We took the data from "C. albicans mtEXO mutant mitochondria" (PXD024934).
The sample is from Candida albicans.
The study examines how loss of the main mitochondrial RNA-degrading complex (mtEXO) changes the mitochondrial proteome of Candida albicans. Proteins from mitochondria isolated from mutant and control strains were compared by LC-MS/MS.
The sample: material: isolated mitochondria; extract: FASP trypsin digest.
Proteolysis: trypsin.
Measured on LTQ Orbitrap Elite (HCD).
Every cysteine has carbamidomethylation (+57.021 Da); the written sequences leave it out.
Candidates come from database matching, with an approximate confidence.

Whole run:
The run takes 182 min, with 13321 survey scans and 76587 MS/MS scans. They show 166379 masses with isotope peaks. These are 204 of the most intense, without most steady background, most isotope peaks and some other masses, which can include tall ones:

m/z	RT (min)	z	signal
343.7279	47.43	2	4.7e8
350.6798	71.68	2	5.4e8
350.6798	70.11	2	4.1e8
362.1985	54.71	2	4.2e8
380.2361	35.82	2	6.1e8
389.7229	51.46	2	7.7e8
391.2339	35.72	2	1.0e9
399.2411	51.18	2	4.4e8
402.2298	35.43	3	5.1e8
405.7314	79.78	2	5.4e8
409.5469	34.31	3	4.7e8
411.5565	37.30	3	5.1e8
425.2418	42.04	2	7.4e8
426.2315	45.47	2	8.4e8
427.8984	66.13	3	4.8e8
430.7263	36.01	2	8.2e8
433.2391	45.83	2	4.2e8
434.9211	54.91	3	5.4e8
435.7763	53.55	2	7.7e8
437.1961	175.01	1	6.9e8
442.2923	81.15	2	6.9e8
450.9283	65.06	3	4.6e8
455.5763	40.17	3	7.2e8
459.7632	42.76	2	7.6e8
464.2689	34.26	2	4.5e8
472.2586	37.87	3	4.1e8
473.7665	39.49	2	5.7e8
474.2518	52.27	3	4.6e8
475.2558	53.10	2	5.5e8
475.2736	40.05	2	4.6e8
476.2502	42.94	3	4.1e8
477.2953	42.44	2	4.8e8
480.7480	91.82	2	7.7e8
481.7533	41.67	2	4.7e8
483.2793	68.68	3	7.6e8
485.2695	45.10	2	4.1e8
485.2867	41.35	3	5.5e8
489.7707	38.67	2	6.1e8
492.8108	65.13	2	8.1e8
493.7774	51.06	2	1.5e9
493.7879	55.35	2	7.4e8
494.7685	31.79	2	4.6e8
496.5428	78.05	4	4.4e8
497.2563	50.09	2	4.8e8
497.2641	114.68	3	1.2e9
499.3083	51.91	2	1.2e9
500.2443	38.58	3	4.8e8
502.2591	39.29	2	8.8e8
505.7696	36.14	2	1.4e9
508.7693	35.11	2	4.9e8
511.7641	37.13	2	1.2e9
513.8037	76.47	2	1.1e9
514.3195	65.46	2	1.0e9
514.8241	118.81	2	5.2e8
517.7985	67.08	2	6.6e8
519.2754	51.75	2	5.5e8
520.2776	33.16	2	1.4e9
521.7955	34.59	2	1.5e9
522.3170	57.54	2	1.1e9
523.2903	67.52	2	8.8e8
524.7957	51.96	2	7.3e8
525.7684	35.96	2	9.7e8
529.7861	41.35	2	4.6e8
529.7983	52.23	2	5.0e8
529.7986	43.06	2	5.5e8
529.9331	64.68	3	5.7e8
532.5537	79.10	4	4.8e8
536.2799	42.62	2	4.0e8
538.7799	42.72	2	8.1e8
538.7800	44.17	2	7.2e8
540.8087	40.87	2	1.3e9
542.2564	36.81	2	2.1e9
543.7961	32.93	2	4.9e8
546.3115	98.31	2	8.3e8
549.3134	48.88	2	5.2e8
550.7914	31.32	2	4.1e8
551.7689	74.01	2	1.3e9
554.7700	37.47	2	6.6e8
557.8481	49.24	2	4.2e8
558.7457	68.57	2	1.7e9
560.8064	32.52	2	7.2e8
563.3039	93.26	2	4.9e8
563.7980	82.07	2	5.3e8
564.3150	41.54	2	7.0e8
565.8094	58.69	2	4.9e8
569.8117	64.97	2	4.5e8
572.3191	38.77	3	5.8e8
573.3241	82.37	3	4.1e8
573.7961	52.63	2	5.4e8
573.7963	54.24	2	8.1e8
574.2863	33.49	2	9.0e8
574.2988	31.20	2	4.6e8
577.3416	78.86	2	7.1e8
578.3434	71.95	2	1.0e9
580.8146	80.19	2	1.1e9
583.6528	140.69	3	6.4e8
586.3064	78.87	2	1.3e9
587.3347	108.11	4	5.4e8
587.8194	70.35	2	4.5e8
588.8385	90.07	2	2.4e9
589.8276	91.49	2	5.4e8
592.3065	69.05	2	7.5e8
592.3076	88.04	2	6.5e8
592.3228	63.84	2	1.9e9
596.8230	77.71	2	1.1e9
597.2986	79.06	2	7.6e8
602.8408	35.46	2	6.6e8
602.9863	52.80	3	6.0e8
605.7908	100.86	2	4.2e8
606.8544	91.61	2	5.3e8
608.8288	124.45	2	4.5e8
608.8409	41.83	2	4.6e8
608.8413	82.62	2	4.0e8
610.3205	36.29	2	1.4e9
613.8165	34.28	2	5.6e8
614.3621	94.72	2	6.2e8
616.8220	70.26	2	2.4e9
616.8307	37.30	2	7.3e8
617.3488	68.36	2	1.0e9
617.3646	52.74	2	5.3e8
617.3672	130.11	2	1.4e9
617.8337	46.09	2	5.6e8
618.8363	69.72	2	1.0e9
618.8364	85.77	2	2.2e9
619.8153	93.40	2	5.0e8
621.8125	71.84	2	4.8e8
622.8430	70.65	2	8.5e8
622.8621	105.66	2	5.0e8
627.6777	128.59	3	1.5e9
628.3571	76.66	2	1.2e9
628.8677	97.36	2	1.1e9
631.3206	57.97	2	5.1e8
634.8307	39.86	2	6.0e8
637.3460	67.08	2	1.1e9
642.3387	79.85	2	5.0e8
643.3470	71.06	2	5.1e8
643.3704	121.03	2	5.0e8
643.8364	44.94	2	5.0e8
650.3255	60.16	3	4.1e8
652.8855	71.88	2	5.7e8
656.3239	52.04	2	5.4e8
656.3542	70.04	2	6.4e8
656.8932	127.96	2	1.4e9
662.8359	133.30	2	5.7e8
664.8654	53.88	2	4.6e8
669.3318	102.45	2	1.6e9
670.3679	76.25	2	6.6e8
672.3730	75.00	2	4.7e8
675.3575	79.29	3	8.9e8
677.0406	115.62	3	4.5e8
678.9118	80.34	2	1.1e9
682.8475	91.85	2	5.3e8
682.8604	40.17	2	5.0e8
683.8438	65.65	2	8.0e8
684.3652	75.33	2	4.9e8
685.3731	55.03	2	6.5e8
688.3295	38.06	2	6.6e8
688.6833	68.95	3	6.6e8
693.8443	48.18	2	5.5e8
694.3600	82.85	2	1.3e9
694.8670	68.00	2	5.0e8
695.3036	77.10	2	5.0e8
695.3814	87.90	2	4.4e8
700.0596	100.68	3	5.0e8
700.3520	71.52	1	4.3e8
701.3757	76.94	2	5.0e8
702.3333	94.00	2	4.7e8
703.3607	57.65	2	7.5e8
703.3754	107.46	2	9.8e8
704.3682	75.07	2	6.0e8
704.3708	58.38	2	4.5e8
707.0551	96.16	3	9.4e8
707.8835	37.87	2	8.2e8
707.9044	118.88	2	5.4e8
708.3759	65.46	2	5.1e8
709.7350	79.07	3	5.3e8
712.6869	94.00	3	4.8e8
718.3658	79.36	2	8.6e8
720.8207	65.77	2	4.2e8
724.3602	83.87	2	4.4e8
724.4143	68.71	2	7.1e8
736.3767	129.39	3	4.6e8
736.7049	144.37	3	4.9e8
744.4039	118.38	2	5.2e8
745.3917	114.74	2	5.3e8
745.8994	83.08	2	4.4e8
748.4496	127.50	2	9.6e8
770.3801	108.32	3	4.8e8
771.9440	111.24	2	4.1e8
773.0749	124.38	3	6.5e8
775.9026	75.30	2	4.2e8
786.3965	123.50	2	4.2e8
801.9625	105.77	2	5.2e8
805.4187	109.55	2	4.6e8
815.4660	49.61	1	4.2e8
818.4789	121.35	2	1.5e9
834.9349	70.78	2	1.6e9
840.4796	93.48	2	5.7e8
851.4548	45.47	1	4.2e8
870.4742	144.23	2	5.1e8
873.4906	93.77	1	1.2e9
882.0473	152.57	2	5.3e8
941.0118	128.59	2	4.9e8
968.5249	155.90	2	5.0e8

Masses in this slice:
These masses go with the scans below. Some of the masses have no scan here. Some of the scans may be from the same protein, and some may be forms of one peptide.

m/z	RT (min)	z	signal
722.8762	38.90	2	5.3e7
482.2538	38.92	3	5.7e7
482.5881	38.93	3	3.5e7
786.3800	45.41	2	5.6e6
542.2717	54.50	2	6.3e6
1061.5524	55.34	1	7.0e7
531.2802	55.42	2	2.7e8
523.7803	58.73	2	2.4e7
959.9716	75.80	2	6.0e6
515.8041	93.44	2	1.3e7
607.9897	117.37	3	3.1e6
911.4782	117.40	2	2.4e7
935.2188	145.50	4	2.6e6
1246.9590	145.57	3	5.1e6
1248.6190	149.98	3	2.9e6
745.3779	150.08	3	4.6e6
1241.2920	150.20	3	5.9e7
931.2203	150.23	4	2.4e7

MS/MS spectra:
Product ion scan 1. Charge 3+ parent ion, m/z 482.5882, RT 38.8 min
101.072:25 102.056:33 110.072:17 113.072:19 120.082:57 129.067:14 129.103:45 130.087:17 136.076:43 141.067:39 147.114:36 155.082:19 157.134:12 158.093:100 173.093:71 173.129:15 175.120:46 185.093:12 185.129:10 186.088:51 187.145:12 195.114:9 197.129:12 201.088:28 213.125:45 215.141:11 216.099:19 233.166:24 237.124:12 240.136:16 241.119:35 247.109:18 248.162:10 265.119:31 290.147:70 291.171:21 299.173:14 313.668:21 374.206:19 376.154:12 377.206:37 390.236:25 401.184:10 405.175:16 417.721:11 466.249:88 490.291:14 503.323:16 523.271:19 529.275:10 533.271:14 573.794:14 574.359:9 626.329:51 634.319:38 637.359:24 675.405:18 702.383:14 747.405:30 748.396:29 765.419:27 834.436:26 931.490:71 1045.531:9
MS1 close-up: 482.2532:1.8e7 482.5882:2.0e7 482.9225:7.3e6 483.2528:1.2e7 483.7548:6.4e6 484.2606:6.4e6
Possible sequences:
1. NALTNPSLTKDDR via the M+1 peak [confident]
Annotation: 175.120 -> y1+ | 290.147 -> y2+ | 405.175 -> y3+ | 533.271 -> y4+ | 634.319 -> y5+ | 747.405 -> y6+ | 374.206 -> y6++ | 834.436 -> y7+ | 417.721 -> y7++ | 931.490 -> y8+ | 466.249 -> y8++ | 1045.531 -> y9+ | 523.271 -> y9++ | 573.794 -> y10++ | 186.088 -> b2+ | 299.173 -> b3+ | 158.093 -> a2+

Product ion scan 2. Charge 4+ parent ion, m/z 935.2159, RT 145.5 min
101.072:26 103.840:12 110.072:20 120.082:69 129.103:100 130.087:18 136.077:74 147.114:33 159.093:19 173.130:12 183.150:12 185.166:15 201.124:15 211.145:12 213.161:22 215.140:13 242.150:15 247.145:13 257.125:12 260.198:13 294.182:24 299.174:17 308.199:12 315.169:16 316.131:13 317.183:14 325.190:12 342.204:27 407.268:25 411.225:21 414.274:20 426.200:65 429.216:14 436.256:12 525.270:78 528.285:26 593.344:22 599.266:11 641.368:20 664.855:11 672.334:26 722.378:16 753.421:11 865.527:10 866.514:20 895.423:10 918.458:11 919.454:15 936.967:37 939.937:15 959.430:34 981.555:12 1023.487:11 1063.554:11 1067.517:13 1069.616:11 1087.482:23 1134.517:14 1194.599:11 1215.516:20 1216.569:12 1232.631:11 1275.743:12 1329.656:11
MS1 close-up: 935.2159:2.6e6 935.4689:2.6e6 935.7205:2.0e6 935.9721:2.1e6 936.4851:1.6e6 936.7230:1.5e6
Possible sequences:
1. STKPPIQLFGIDGTYANALYSATIQQSDM[Oxidation]AQTYK [tentative]
Annotation: 147.114 -> y1+ | 411.225 -> y3+ | 959.430 -> y8+ | 1087.482 -> y9+ | 1215.516 -> y10+ | 317.183 -> b3+ | 159.093 -> b3++ | 865.527 -> b8+ | 1069.616 -> b10+ | 129.103 -> y1-H2O+ | 130.087 -> y1-NH3+ | 895.423 -> y8-CH4SO+ | 1023.487 -> y9-CH4SO+ | 599.266 -> y10-H2O++ | 299.174 -> b3-H2O+ | 247.145 -> b5-H2O++ | 257.125 -> int. ANA | 308.199 -> int. PPI | 436.256 -> int. PPIQ | 101.072 -> immonium Q | 120.082 -> immonium F | 136.077 -> immonium Y

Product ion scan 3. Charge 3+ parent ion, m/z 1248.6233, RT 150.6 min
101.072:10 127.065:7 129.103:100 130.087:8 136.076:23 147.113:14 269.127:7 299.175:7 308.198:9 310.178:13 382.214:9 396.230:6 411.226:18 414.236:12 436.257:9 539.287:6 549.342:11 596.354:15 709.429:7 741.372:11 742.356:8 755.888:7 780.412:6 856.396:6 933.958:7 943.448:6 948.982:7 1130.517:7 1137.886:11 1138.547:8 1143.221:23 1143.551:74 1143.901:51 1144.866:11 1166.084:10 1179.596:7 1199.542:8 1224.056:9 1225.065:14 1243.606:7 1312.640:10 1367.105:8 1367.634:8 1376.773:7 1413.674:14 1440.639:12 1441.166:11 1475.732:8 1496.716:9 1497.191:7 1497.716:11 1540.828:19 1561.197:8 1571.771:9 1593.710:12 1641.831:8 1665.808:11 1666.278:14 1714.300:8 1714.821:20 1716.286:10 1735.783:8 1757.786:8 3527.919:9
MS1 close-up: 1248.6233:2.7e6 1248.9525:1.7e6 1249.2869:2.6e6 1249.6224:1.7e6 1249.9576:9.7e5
Possible sequences:
1. STKPPIQLFGIDGTYANALYSATIQQSDMAQTYK and a sodium ion in place of a proton (+21.982 Da), position not fixed by the fragments [tentative]
Annotation: 147.113 -> y1+ | 310.178 -> y2+ | 411.226 -> y3+ | 539.287 -> y4+ | 741.372 -> y6+ | 856.396 -> y7+ | 1199.542 -> y10+ | 1312.640 -> y11+ | 1413.674 -> y12+ | 1496.716 -> y27++ | 1665.808 -> y30++ | 1143.221 -> y31+++ | 414.236 -> b4+ | 948.982 -> b18++ | 1166.084 -> b22++ | 129.103 -> y1-H2O+ | 130.087 -> y1-NH3+ | 299.175 -> b3-H2O+ | 396.230 -> b4-H2O+ | 308.198 -> int. PPI | 436.257 -> int. PPIQ | 549.342 -> int. PPIQL | 101.072 -> immonium Q | 136.076 -> immonium Y | 1143.551 -> y31+++ isotope

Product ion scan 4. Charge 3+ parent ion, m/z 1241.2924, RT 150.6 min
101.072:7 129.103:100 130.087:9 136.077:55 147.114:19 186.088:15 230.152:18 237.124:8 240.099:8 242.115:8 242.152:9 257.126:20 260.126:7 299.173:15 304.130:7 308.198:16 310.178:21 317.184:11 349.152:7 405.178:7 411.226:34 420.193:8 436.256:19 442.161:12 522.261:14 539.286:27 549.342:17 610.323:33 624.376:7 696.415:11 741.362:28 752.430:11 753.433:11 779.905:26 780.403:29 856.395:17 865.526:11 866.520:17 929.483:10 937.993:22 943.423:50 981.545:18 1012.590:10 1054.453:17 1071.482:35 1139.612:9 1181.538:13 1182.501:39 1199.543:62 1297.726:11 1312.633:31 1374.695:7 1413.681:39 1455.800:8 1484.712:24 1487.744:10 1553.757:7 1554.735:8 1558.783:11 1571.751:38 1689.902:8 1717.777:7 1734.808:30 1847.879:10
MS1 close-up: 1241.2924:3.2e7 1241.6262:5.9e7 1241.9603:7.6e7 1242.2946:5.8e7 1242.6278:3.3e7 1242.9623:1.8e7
Possible sequences:
1. STKPPIQLFGIDGTYANALYSATIQQSDMAQTYK [confident]
Annotation: 147.114 -> y1+ | 310.178 -> y2+ | 411.226 -> y3+ | 539.286 -> y4+ | 610.323 -> y5+ | 741.362 -> y6+ | 856.395 -> y7+ | 943.423 -> y8+ | 1071.482 -> y9+ | 1199.543 -> y10+ | 1312.633 -> y11+ | 1413.681 -> y12+ | 1484.712 -> y13+ | 1571.751 -> y14+ | 1734.808 -> y15+ | 1847.879 -> y16+ | 317.184 -> b3+ | 624.376 -> b6+ | 752.430 -> b7+ | 865.526 -> b8+ | 1012.590 -> b9+ | 1297.726 -> b12+ | 1455.800 -> b14+ | 1689.902 -> b16+ | 937.993 -> b18++ | 129.103 -> y1-H2O+ | 130.087 -> y1-NH3+ | 522.261 -> y4-NH3+ | 1054.453 -> y9-NH3+ | 1181.538 -> y10-H2O+ | 1554.735 -> y14-NH3+ | 1717.777 -> y15-NH3+ | 299.173 -> b3-H2O+ | 929.483 -> b18-NH3++ | 186.088 -> int. AN | 230.152 -> int. TK | 242.115 -> int. SAT-H2O | 242.152 -> int. IQ | 257.126 -> int. QQ | 260.126 -> int. SAT | 308.198 -> int. PPI | 349.152 -> int. YAN | 420.193 -> int. YANA | 436.256 -> int. PPIQ | 549.342 -> int. PPIQL | 696.415 -> int. PPIQLF | 101.072 -> immonium Q | 136.077 -> immonium Y

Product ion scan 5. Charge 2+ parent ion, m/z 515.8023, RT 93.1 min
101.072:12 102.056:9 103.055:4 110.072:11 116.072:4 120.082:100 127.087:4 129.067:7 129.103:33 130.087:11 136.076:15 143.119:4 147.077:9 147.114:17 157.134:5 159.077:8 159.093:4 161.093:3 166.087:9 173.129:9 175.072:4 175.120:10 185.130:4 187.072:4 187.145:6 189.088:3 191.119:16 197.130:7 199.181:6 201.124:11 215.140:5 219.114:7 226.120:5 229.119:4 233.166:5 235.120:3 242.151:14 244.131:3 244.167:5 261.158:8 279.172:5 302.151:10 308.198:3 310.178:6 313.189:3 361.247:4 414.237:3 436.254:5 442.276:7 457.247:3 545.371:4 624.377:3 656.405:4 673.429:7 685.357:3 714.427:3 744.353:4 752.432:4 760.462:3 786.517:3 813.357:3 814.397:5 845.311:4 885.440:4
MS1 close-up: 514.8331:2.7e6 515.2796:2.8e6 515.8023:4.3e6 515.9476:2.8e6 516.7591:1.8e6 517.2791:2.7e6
Possible sequences:
1. STKPPIQLF [leaning]
Annotation: 166.087 -> y1+ | 279.172 -> y2+ | 714.427 -> y6+ | 189.088 -> b2+ | 414.237 -> b4+ | 624.377 -> b6+ | 752.432 -> b7+ | 161.093 -> a2+ | 308.198 -> int. PPI | 101.072 -> immonium Q | 120.082 -> immonium F

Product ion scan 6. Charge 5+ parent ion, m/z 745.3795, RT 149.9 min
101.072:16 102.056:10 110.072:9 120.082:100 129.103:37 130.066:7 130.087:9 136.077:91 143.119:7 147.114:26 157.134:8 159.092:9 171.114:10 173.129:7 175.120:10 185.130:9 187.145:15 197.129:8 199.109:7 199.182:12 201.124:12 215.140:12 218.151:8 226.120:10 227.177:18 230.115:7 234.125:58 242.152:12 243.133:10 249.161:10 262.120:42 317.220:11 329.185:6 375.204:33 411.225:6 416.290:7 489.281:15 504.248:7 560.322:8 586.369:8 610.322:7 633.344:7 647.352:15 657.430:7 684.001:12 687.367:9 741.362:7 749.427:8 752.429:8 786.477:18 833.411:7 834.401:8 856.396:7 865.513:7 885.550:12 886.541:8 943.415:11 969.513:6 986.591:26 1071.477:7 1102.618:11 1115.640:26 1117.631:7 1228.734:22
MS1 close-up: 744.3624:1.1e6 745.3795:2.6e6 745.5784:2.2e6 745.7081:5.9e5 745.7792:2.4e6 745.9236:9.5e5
Possible sequences:
1. STKPPIQLFGIDGTYANALYSATIQQSDMAQTYK via the M+1 peak [fairly confident]
Annotation: 147.114 -> y1+ | 411.225 -> y3+ | 610.322 -> y5+ | 741.362 -> y6+ | 856.396 -> y7+ | 943.415 -> y8+ | 1071.477 -> y9+ | 159.092 -> b3++ | 752.429 -> b7+ | 865.513 -> b8+ | 129.103 -> y1-H2O+ | 130.087 -> y1-NH3+ | 199.109 -> b4-NH3++ | 101.072 -> immonium Q | 120.082 -> immonium F | 136.077 -> immonium Y

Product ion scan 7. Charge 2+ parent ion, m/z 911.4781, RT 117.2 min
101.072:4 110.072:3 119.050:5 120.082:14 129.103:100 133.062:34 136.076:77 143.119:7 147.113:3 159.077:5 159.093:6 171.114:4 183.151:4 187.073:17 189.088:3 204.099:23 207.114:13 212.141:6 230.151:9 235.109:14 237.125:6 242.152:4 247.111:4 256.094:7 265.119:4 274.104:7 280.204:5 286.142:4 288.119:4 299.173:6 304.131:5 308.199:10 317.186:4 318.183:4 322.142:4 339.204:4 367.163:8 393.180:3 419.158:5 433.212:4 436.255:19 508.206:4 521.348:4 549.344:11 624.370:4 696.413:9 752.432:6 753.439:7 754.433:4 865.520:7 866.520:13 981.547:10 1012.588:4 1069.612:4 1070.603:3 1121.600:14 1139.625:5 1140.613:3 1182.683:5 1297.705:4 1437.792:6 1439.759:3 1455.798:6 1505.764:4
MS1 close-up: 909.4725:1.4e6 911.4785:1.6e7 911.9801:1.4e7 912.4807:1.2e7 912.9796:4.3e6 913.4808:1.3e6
Against scan 4, this peptide measures about 1899.91 Da lighter. Recurring here: scan 4's b3+, b6+, b7+, b8+, b9+, b12+ and b14+.
Possible sequences:
1. STKPPIQLFGIDGTYAN [confident]
Annotation: 133.062 -> y1+ | 204.099 -> y2+ | 367.163 -> y3+ | 1505.764 -> y14+ | 189.088 -> b2+ | 317.186 -> b3+ | 624.370 -> b6+ | 752.432 -> b7+ | 865.520 -> b8+ | 1012.588 -> b9+ | 1069.612 -> b10+ | 1182.683 -> b11+ | 1297.705 -> b12+ | 1455.798 -> b14+ | 187.073 -> y2-NH3+ | 508.206 -> y5-NH3+ | 299.173 -> b3-H2O+ | 1437.792 -> b14-H2O+ | 256.094 -> int. DGT-H2O | 274.104 -> int. DGT | 286.142 -> int. GID | 304.131 -> int. GTY-H2O | 308.199 -> int. PPI | 318.183 -> int. LFG | 322.142 -> int. GTY | 339.204 -> int. PIQ | 393.180 -> int. GTYA | 433.212 -> int. FGID | 436.255 -> int. PPIQ | 549.344 -> int. PPIQL | 696.413 -> int. PPIQLF | 101.072 -> immonium Q | 120.082 -> immonium F | 136.076 -> immonium Y

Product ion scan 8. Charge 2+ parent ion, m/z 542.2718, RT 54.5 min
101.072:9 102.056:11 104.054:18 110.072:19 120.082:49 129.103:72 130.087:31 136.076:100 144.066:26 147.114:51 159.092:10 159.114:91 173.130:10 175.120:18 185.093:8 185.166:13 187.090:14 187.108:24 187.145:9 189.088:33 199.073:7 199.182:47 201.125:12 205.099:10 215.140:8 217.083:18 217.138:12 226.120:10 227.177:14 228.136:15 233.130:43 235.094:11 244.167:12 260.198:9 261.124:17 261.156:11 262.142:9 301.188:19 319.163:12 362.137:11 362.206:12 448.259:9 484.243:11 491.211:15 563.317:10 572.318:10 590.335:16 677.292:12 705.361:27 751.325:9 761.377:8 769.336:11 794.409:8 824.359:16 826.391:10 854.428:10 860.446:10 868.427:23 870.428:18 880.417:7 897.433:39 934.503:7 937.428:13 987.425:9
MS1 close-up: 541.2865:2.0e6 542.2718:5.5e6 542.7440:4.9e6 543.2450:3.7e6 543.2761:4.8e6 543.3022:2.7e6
Possible sequences:
1. SVANDLSLDK with a sodium ion in place of a proton (+21.982 Da); the site is not settled [tentative]
Annotation: 147.114 -> y1+ | 262.142 -> y2+ | 826.391 -> y7+ | 897.433 -> y8+ | 187.108 -> b2+ | 937.428 -> b9+ | 129.103 -> y1-H2O+ | 130.087 -> y1-NH3+ | 159.114 -> a2+

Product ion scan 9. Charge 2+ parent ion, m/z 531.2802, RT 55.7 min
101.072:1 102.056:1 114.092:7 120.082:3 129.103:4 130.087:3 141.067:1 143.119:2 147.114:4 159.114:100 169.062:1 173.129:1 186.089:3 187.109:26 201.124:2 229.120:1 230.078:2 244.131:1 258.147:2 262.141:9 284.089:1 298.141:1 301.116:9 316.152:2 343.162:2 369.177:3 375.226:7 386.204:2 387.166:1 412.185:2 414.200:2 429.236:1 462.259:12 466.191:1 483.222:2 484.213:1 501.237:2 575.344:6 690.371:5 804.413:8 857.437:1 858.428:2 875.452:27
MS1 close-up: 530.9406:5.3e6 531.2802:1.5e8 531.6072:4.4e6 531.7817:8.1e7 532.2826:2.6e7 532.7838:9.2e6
Possible sequences:
1. SVANDLSLDK [confident]
Annotation: 147.114 -> y1+ | 262.141 -> y2+ | 375.226 -> y3+ | 462.259 -> y4+ | 575.344 -> y5+ | 690.371 -> y6+ | 804.413 -> y7+ | 875.452 -> y8+ | 187.109 -> b2+ | 258.147 -> b3+ | 129.103 -> y1-H2O+ | 130.087 -> y1-NH3+ | 244.131 -> y2-H2O+ | 857.437 -> y8-H2O+ | 858.428 -> y8-NH3+ | 159.114 -> a2+ | 173.129 -> int. LS-CO | 186.089 -> int. AN | 201.124 -> int. LS | 229.120 -> int. DL | 230.078 -> int. ND | 298.141 -> int. DLS-H2O | 301.116 -> int. AND | 316.152 -> int. DLS | 343.162 -> int. NDL | 414.200 -> int. ANDL | 429.236 -> int. DLSL

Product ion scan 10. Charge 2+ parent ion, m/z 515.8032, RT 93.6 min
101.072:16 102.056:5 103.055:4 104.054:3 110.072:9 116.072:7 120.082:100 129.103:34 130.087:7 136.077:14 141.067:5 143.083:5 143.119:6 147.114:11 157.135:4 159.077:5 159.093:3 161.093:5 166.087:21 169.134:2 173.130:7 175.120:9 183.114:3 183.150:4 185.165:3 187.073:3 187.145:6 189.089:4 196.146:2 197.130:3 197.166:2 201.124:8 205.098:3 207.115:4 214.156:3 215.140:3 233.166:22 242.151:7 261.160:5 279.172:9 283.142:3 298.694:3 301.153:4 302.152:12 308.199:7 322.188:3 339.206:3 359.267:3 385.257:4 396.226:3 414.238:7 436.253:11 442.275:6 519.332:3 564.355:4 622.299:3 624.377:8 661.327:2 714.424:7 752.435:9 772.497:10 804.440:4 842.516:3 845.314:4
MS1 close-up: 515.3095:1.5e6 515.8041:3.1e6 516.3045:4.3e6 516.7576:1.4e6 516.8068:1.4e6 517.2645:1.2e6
Compared with scan 7, this peptide measures about 791.35 Da lighter. The peaks in common include scan 7's b2+, b6+ and b7+. Shifted by that mass: scan 7's y14+ to 714.424 (y6+ here).
Possible sequences:
1. STKPPIQLF [confident]
Annotation: 166.087 -> y1+ | 279.172 -> y2+ | 714.424 -> y6+ | 842.516 -> y7+ | 189.089 -> b2+ | 414.238 -> b4+ | 624.377 -> b6+ | 752.435 -> b7+ | 261.160 -> y2-H2O+ | 396.226 -> b4-H2O+ | 161.093 -> a2+ | 308.199 -> int. PPI | 339.206 -> int. PIQ | 101.072 -> immonium Q | 120.082 -> immonium F

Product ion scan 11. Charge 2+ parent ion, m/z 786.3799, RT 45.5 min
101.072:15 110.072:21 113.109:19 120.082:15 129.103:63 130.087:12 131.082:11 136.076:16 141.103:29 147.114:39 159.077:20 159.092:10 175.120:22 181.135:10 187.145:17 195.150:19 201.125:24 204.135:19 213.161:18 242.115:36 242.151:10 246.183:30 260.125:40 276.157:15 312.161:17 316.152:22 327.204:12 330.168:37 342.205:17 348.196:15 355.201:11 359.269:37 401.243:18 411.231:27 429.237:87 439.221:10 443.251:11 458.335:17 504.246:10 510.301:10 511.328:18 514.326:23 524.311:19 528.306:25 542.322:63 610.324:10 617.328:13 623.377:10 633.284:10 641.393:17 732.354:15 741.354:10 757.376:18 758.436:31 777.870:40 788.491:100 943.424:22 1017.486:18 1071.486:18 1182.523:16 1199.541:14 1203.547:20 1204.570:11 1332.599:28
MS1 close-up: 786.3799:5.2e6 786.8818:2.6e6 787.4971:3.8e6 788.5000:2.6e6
Relative to scan 4, the neutral mass is about 2150.11 Da lighter. Shared peaks include scan 4's y1+, y3+, y5+, y8+, y9+ and y10+.
Possible sequences:
1. SATIQQSDMAQTYK [confident]
Annotation: 147.114 -> y1+ | 411.231 -> y3+ | 610.324 -> y5+ | 943.424 -> y8+ | 1071.486 -> y9+ | 1199.541 -> y10+ | 159.077 -> b2+ | 260.125 -> b3+ | 129.103 -> y1-H2O+ | 130.087 -> y1-NH3+ | 1182.523 -> y10-NH3+ | 242.115 -> b3-H2O+ | 355.201 -> b4-H2O+ | 131.082 -> a2+ | 777.870 -> parent-NH3++ | 101.072 -> immonium Q | 136.076 -> immonium Y

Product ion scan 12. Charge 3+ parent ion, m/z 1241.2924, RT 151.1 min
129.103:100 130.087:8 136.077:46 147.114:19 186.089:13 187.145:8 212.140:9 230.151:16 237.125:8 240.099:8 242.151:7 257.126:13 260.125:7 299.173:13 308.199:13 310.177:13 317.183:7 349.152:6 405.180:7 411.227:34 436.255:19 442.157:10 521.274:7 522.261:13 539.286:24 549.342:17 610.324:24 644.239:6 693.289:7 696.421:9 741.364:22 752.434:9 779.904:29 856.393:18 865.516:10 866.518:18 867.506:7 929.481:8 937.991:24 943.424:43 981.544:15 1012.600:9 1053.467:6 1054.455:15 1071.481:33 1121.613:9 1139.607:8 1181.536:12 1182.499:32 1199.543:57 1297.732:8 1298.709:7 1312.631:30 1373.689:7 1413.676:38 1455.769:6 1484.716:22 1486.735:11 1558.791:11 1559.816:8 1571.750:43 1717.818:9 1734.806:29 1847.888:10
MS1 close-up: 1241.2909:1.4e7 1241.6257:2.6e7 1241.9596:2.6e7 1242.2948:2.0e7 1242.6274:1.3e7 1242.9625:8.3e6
Same precursor as scan 4. Recurring here: that scan's y9+, y10+, y11+, y12+, y13+, y14+, y15+ and y16+.
Possible sequences:
1. STKPPIQLFGIDGTYANALYSATIQQSDMAQTYK [confident]
Annotation: 147.114 -> y1+ | 310.177 -> y2+ | 411.227 -> y3+ | 539.286 -> y4+ | 610.324 -> y5+ | 741.364 -> y6+ | 856.393 -> y7+ | 943.424 -> y8+ | 1071.481 -> y9+ | 1199.543 -> y10+ | 1312.631 -> y11+ | 1413.676 -> y12+ | 1484.716 -> y13+ | 1571.750 -> y14+ | 1734.806 -> y15+ | 1847.888 -> y16+ | 317.183 -> b3+ | 752.434 -> b7+ | 865.516 -> b8+ | 1297.732 -> b12+ | 937.991 -> b18++ | 129.103 -> y1-H2O+ | 130.087 -> y1-NH3+ | 521.274 -> y4-H2O+ | 522.261 -> y4-NH3+ | 1053.467 -> y9-H2O+ | 1054.455 -> y9-NH3+ | 1181.536 -> y10-H2O+ | 299.173 -> b3-H2O+ | 929.481 -> b18-NH3++ | 186.089 -> int. AN | 212.140 -> int. TK-H2O | 230.151 -> int. TK | 242.151 -> int. IQ | 257.126 -> int. QQ | 260.125 -> int. SAT | 308.199 -> int. PPI | 349.152 -> int. YAN | 436.255 -> int. PPIQ | 549.342 -> int. PPIQL | 136.077 -> immonium Y

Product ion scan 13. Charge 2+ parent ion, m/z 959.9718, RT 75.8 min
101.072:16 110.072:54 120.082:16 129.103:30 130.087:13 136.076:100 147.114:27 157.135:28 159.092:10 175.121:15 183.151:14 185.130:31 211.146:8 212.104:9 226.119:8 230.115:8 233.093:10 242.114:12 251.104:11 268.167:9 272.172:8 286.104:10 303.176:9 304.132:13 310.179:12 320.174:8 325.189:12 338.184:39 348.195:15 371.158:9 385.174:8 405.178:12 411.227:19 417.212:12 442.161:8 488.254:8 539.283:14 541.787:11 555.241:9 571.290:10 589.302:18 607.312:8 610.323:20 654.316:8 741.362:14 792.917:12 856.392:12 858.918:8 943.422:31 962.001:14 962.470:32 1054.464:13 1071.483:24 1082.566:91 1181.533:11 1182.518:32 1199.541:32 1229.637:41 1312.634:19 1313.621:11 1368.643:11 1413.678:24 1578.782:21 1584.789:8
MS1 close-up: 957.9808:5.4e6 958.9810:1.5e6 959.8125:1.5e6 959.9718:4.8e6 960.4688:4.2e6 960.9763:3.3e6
Against scan 11, the neutral mass is about 347.18 Da heavier. Recurring here: scan 11's y1+, y3+, y5+, y8+, y9+ and y10+. Shifted by that mass: scan 11's b3+ to 607.312 (b6+ here).
Possible sequences:
1. ALYSATIQQSDMAQTYK [confident]
Annotation: 147.114 -> y1+ | 310.179 -> y2+ | 411.227 -> y3+ | 539.283 -> y4+ | 610.323 -> y5+ | 741.362 -> y6+ | 856.392 -> y7+ | 943.422 -> y8+ | 1071.483 -> y9+ | 1199.541 -> y10+ | 1312.634 -> y11+ | 1413.678 -> y12+ | 185.130 -> b2+ | 348.195 -> b3+ | 607.312 -> b6+ | 129.103 -> y1-H2O+ | 130.087 -> y1-NH3+ | 1054.464 -> y9-NH3+ | 1181.533 -> y10-H2O+ | 1182.518 -> y10-NH3+ | 417.212 -> b4-H2O+ | 488.254 -> b5-H2O+ | 589.302 -> b6-H2O+ | 157.135 -> a2+ | 212.104 -> int. QT-H2O | 230.115 -> int. QT | 233.093 -> int. YS-H2O | 251.104 -> int. YS | 101.072 -> immonium Q | 136.076 -> immonium Y

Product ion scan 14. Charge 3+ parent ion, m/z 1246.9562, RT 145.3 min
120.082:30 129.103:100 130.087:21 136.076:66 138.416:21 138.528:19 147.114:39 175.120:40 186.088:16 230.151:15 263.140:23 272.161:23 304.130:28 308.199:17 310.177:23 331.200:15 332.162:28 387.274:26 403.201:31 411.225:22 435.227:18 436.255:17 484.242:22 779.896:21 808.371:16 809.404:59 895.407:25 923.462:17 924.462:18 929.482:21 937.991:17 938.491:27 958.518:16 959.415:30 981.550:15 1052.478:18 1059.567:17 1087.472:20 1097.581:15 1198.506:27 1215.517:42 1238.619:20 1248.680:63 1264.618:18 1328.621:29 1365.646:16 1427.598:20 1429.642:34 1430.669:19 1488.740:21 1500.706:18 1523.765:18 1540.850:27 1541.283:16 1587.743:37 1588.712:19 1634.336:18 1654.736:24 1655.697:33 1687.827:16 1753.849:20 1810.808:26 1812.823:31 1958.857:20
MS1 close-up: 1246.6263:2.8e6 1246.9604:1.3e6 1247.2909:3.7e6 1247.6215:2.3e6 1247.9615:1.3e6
Possible sequences:
1. STKPPIQLFGIDGTYANALYSATIQQSDM[Oxidation]AQTYK via the M+1 peak [fairly confident]
Annotation: 147.114 -> y1+ | 310.177 -> y2+ | 411.225 -> y3+ | 959.415 -> y8+ | 1087.472 -> y9+ | 1215.517 -> y10+ | 1328.621 -> y11+ | 1500.706 -> y13+ | 1587.743 -> y14+ | 937.991 -> b18++ | 129.103 -> y1-H2O+ | 130.087 -> y1-NH3+ | 1198.506 -> y10-NH3+ | 1264.618 -> y11-CH4SO+ | 929.482 -> b18-NH3++ | 308.199 -> int. PPI | 435.227 -> int. ALYS | 436.255 -> int. PPIQ | 120.082 -> immonium F | 136.076 -> immonium Y | 938.491 -> b18++ isotope

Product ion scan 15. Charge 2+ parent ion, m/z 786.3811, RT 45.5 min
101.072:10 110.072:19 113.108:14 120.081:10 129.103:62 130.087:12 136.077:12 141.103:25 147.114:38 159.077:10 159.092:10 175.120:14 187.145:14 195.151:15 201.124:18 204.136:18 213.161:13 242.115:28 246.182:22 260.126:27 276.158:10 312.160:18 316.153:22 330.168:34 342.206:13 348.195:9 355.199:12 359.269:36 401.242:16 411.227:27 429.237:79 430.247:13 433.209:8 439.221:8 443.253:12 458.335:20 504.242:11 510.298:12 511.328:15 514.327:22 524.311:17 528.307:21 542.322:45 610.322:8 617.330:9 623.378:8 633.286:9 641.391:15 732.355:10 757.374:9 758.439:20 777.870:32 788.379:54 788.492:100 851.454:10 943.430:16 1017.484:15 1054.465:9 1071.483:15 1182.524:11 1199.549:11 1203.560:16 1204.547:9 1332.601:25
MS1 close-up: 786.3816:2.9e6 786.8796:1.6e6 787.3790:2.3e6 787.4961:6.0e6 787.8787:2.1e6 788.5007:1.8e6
Same precursor as scan 11 and at about the same time. Recurring here: that scan's b2+, b3+, y1+, y3+, y5+, y8+, y9+ and y10+.
Possible sequences:
1. SATIQQSDMAQTYK [fairly confident]
Annotation: 147.114 -> y1+ | 411.227 -> y3+ | 610.322 -> y5+ | 943.430 -> y8+ | 1071.483 -> y9+ | 1199.549 -> y10+ | 159.077 -> b2+ | 260.126 -> b3+ | 129.103 -> y1-H2O+ | 130.087 -> y1-NH3+ | 1054.465 -> y9-NH3+ | 1182.524 -> y10-NH3+ | 242.115 -> b3-H2O+ | 355.199 -> b4-H2O+ | 777.870 -> parent-NH3++ | 101.072 -> immonium Q | 136.077 -> immonium Y

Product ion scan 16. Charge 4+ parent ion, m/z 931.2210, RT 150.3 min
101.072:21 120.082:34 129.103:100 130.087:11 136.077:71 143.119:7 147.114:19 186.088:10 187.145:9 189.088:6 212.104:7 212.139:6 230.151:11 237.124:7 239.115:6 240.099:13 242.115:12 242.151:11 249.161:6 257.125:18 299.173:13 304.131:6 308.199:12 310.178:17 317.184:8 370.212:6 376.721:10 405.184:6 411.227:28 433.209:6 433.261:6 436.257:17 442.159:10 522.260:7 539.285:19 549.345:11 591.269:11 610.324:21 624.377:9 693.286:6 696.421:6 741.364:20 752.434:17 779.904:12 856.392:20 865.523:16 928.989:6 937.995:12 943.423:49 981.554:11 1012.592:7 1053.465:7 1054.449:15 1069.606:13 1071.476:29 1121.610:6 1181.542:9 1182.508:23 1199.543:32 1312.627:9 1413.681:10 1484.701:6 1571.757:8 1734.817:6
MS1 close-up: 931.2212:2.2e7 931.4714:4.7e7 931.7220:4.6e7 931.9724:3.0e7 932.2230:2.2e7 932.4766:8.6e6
The same neutral mass as scan 4, at another charge and at about the same time. The peaks in common include that scan's y8+, y9+, y10+, y11+, y12+, y13+, y14+ and y15+.
Possible sequences:
1. STKPPIQLFGIDGTYANALYSATIQQSDMAQTYK [confident]
Annotation: 147.114 -> y1+ | 310.178 -> y2+ | 411.227 -> y3+ | 539.285 -> y4+ | 610.324 -> y5+ | 741.364 -> y6+ | 856.392 -> y7+ | 943.423 -> y8+ | 1071.476 -> y9+ | 1199.543 -> y10+ | 1312.627 -> y11+ | 1413.681 -> y12+ | 1484.701 -> y13+ | 1571.757 -> y14+ | 1734.817 -> y15+ | 189.088 -> b2+ | 317.184 -> b3+ | 624.377 -> b6+ | 752.434 -> b7+ | 376.721 -> b7++ | 865.523 -> b8+ | 433.261 -> b8++ | 1012.592 -> b9+ | 1069.606 -> b10+ | 937.995 -> b18++ | 129.103 -> y1-H2O+ | 130.087 -> y1-NH3+ | 522.260 -> y4-NH3+ | 1053.465 -> y9-H2O+ | 1054.449 -> y9-NH3+ | 1181.542 -> y10-H2O+ | 1182.508 -> y10-NH3+ | 591.269 -> y10-H2O++ | 299.173 -> b3-H2O+ | 928.989 -> b18-H2O++ | 186.088 -> int. AN | 212.139 -> int. TK-H2O | 230.151 -> int. TK | 242.151 -> int. IQ | 257.125 -> int. QQ | 308.199 -> int. PPI | 370.212 -> int. IQQ | 433.209 -> int. FGID | 436.257 -> int. PPIQ | 549.345 -> int. PPIQL | 101.072 -> immonium Q | 120.082 -> immonium F | 136.077 -> immonium Y

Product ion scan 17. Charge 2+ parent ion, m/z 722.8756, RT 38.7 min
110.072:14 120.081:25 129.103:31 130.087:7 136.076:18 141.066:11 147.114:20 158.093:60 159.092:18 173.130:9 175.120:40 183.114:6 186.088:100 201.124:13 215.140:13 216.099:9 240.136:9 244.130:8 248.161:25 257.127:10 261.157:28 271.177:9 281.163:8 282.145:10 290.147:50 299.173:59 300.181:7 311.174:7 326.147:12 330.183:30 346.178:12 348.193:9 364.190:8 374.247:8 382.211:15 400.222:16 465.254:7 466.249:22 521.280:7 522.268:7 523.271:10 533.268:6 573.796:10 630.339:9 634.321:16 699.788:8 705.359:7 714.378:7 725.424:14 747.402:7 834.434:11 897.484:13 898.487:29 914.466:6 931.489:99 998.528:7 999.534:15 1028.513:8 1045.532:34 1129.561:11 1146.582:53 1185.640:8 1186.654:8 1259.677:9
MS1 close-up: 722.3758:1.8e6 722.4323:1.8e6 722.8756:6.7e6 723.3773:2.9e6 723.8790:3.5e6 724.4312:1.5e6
Possible sequences:
1. NALTNPSLTKDDR [confident]
Annotation: 175.120 -> y1+ | 290.147 -> y2+ | 533.268 -> y4+ | 634.321 -> y5+ | 747.402 -> y6+ | 834.434 -> y7+ | 931.489 -> y8+ | 466.249 -> y8++ | 1045.532 -> y9+ | 523.271 -> y9++ | 1146.582 -> y10+ | 573.796 -> y10++ | 1259.677 -> y11+ | 630.339 -> y11++ | 186.088 -> b2+ | 299.173 -> b3+ | 400.222 -> b4+ | 914.466 -> y8-NH3+ | 1028.513 -> y9-NH3+ | 1129.561 -> y10-NH3+ | 281.163 -> b3-H2O+ | 282.145 -> b3-NH3+ | 382.211 -> b4-H2O+ | 158.093 -> a2+ | 271.177 -> a3+ | 173.130 -> int. SL-CO | 183.114 -> int. SL-H2O | 201.124 -> int. SL | 215.140 -> int. LT | 216.099 -> int. TN | 244.130 -> int. KD

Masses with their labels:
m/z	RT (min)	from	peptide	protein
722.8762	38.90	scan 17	NALTNPSLTKDDR	ATP5
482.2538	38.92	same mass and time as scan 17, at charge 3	NALTNPSLTKDDR	ATP5
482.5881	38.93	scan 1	NALTNPSLTKDDR via the M+1 peak	ATP5
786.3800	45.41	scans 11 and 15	SATIQQSDMAQTYK	ATP5
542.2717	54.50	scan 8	SVANDLSLDK with a sodium ion in place of a proton (+21.982 Da); the site is not settled (only a guess)	ATP5, if the peptide is right
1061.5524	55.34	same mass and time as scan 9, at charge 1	SVANDLSLDK	ATP5
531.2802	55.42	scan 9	SVANDLSLDK	ATP5
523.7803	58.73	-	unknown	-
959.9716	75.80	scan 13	ALYSATIQQSDMAQTYK	ATP5
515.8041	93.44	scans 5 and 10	STKPPIQLF	ATP5
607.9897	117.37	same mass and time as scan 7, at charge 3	STKPPIQLFGIDGTYAN	ATP5
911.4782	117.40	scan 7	STKPPIQLFGIDGTYAN	ATP5
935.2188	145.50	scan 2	STKPPIQLFGIDGTYANALYSATIQQSDM[Oxidation]AQTYK (uncertain)	ATP5, if the peptide is right
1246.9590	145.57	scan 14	STKPPIQLFGIDGTYANALYSATIQQSDM[Oxidation]AQTYK via the M+1 peak	ATP5
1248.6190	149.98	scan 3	STKPPIQLFGIDGTYANALYSATIQQSDMAQTYK with a sodium ion in place of a proton (+21.982 Da); the site is not settled (only a guess)	ATP5, if the peptide is right
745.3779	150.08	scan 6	STKPPIQLFGIDGTYANALYSATIQQSDMAQTYK via the M+1 peak	ATP5
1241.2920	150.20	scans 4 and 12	STKPPIQLFGIDGTYANALYSATIQQSDMAQTYK	ATP5
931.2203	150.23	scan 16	STKPPIQLFGIDGTYANALYSATIQQSDMAQTYK	ATP5

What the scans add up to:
- Scans 1, 4, 6, 7, 9, 10, 11, 12, 13, 14, 15, 16 and 17: 7 peptides of ATP synthase subunit 5, mitochondrial (ATP5, Q5A7P7). These scans cover residues 16-49, 66-78 and 84-93 of its 205 residues. Scans 2, 3, 5 and 8 may belong here too.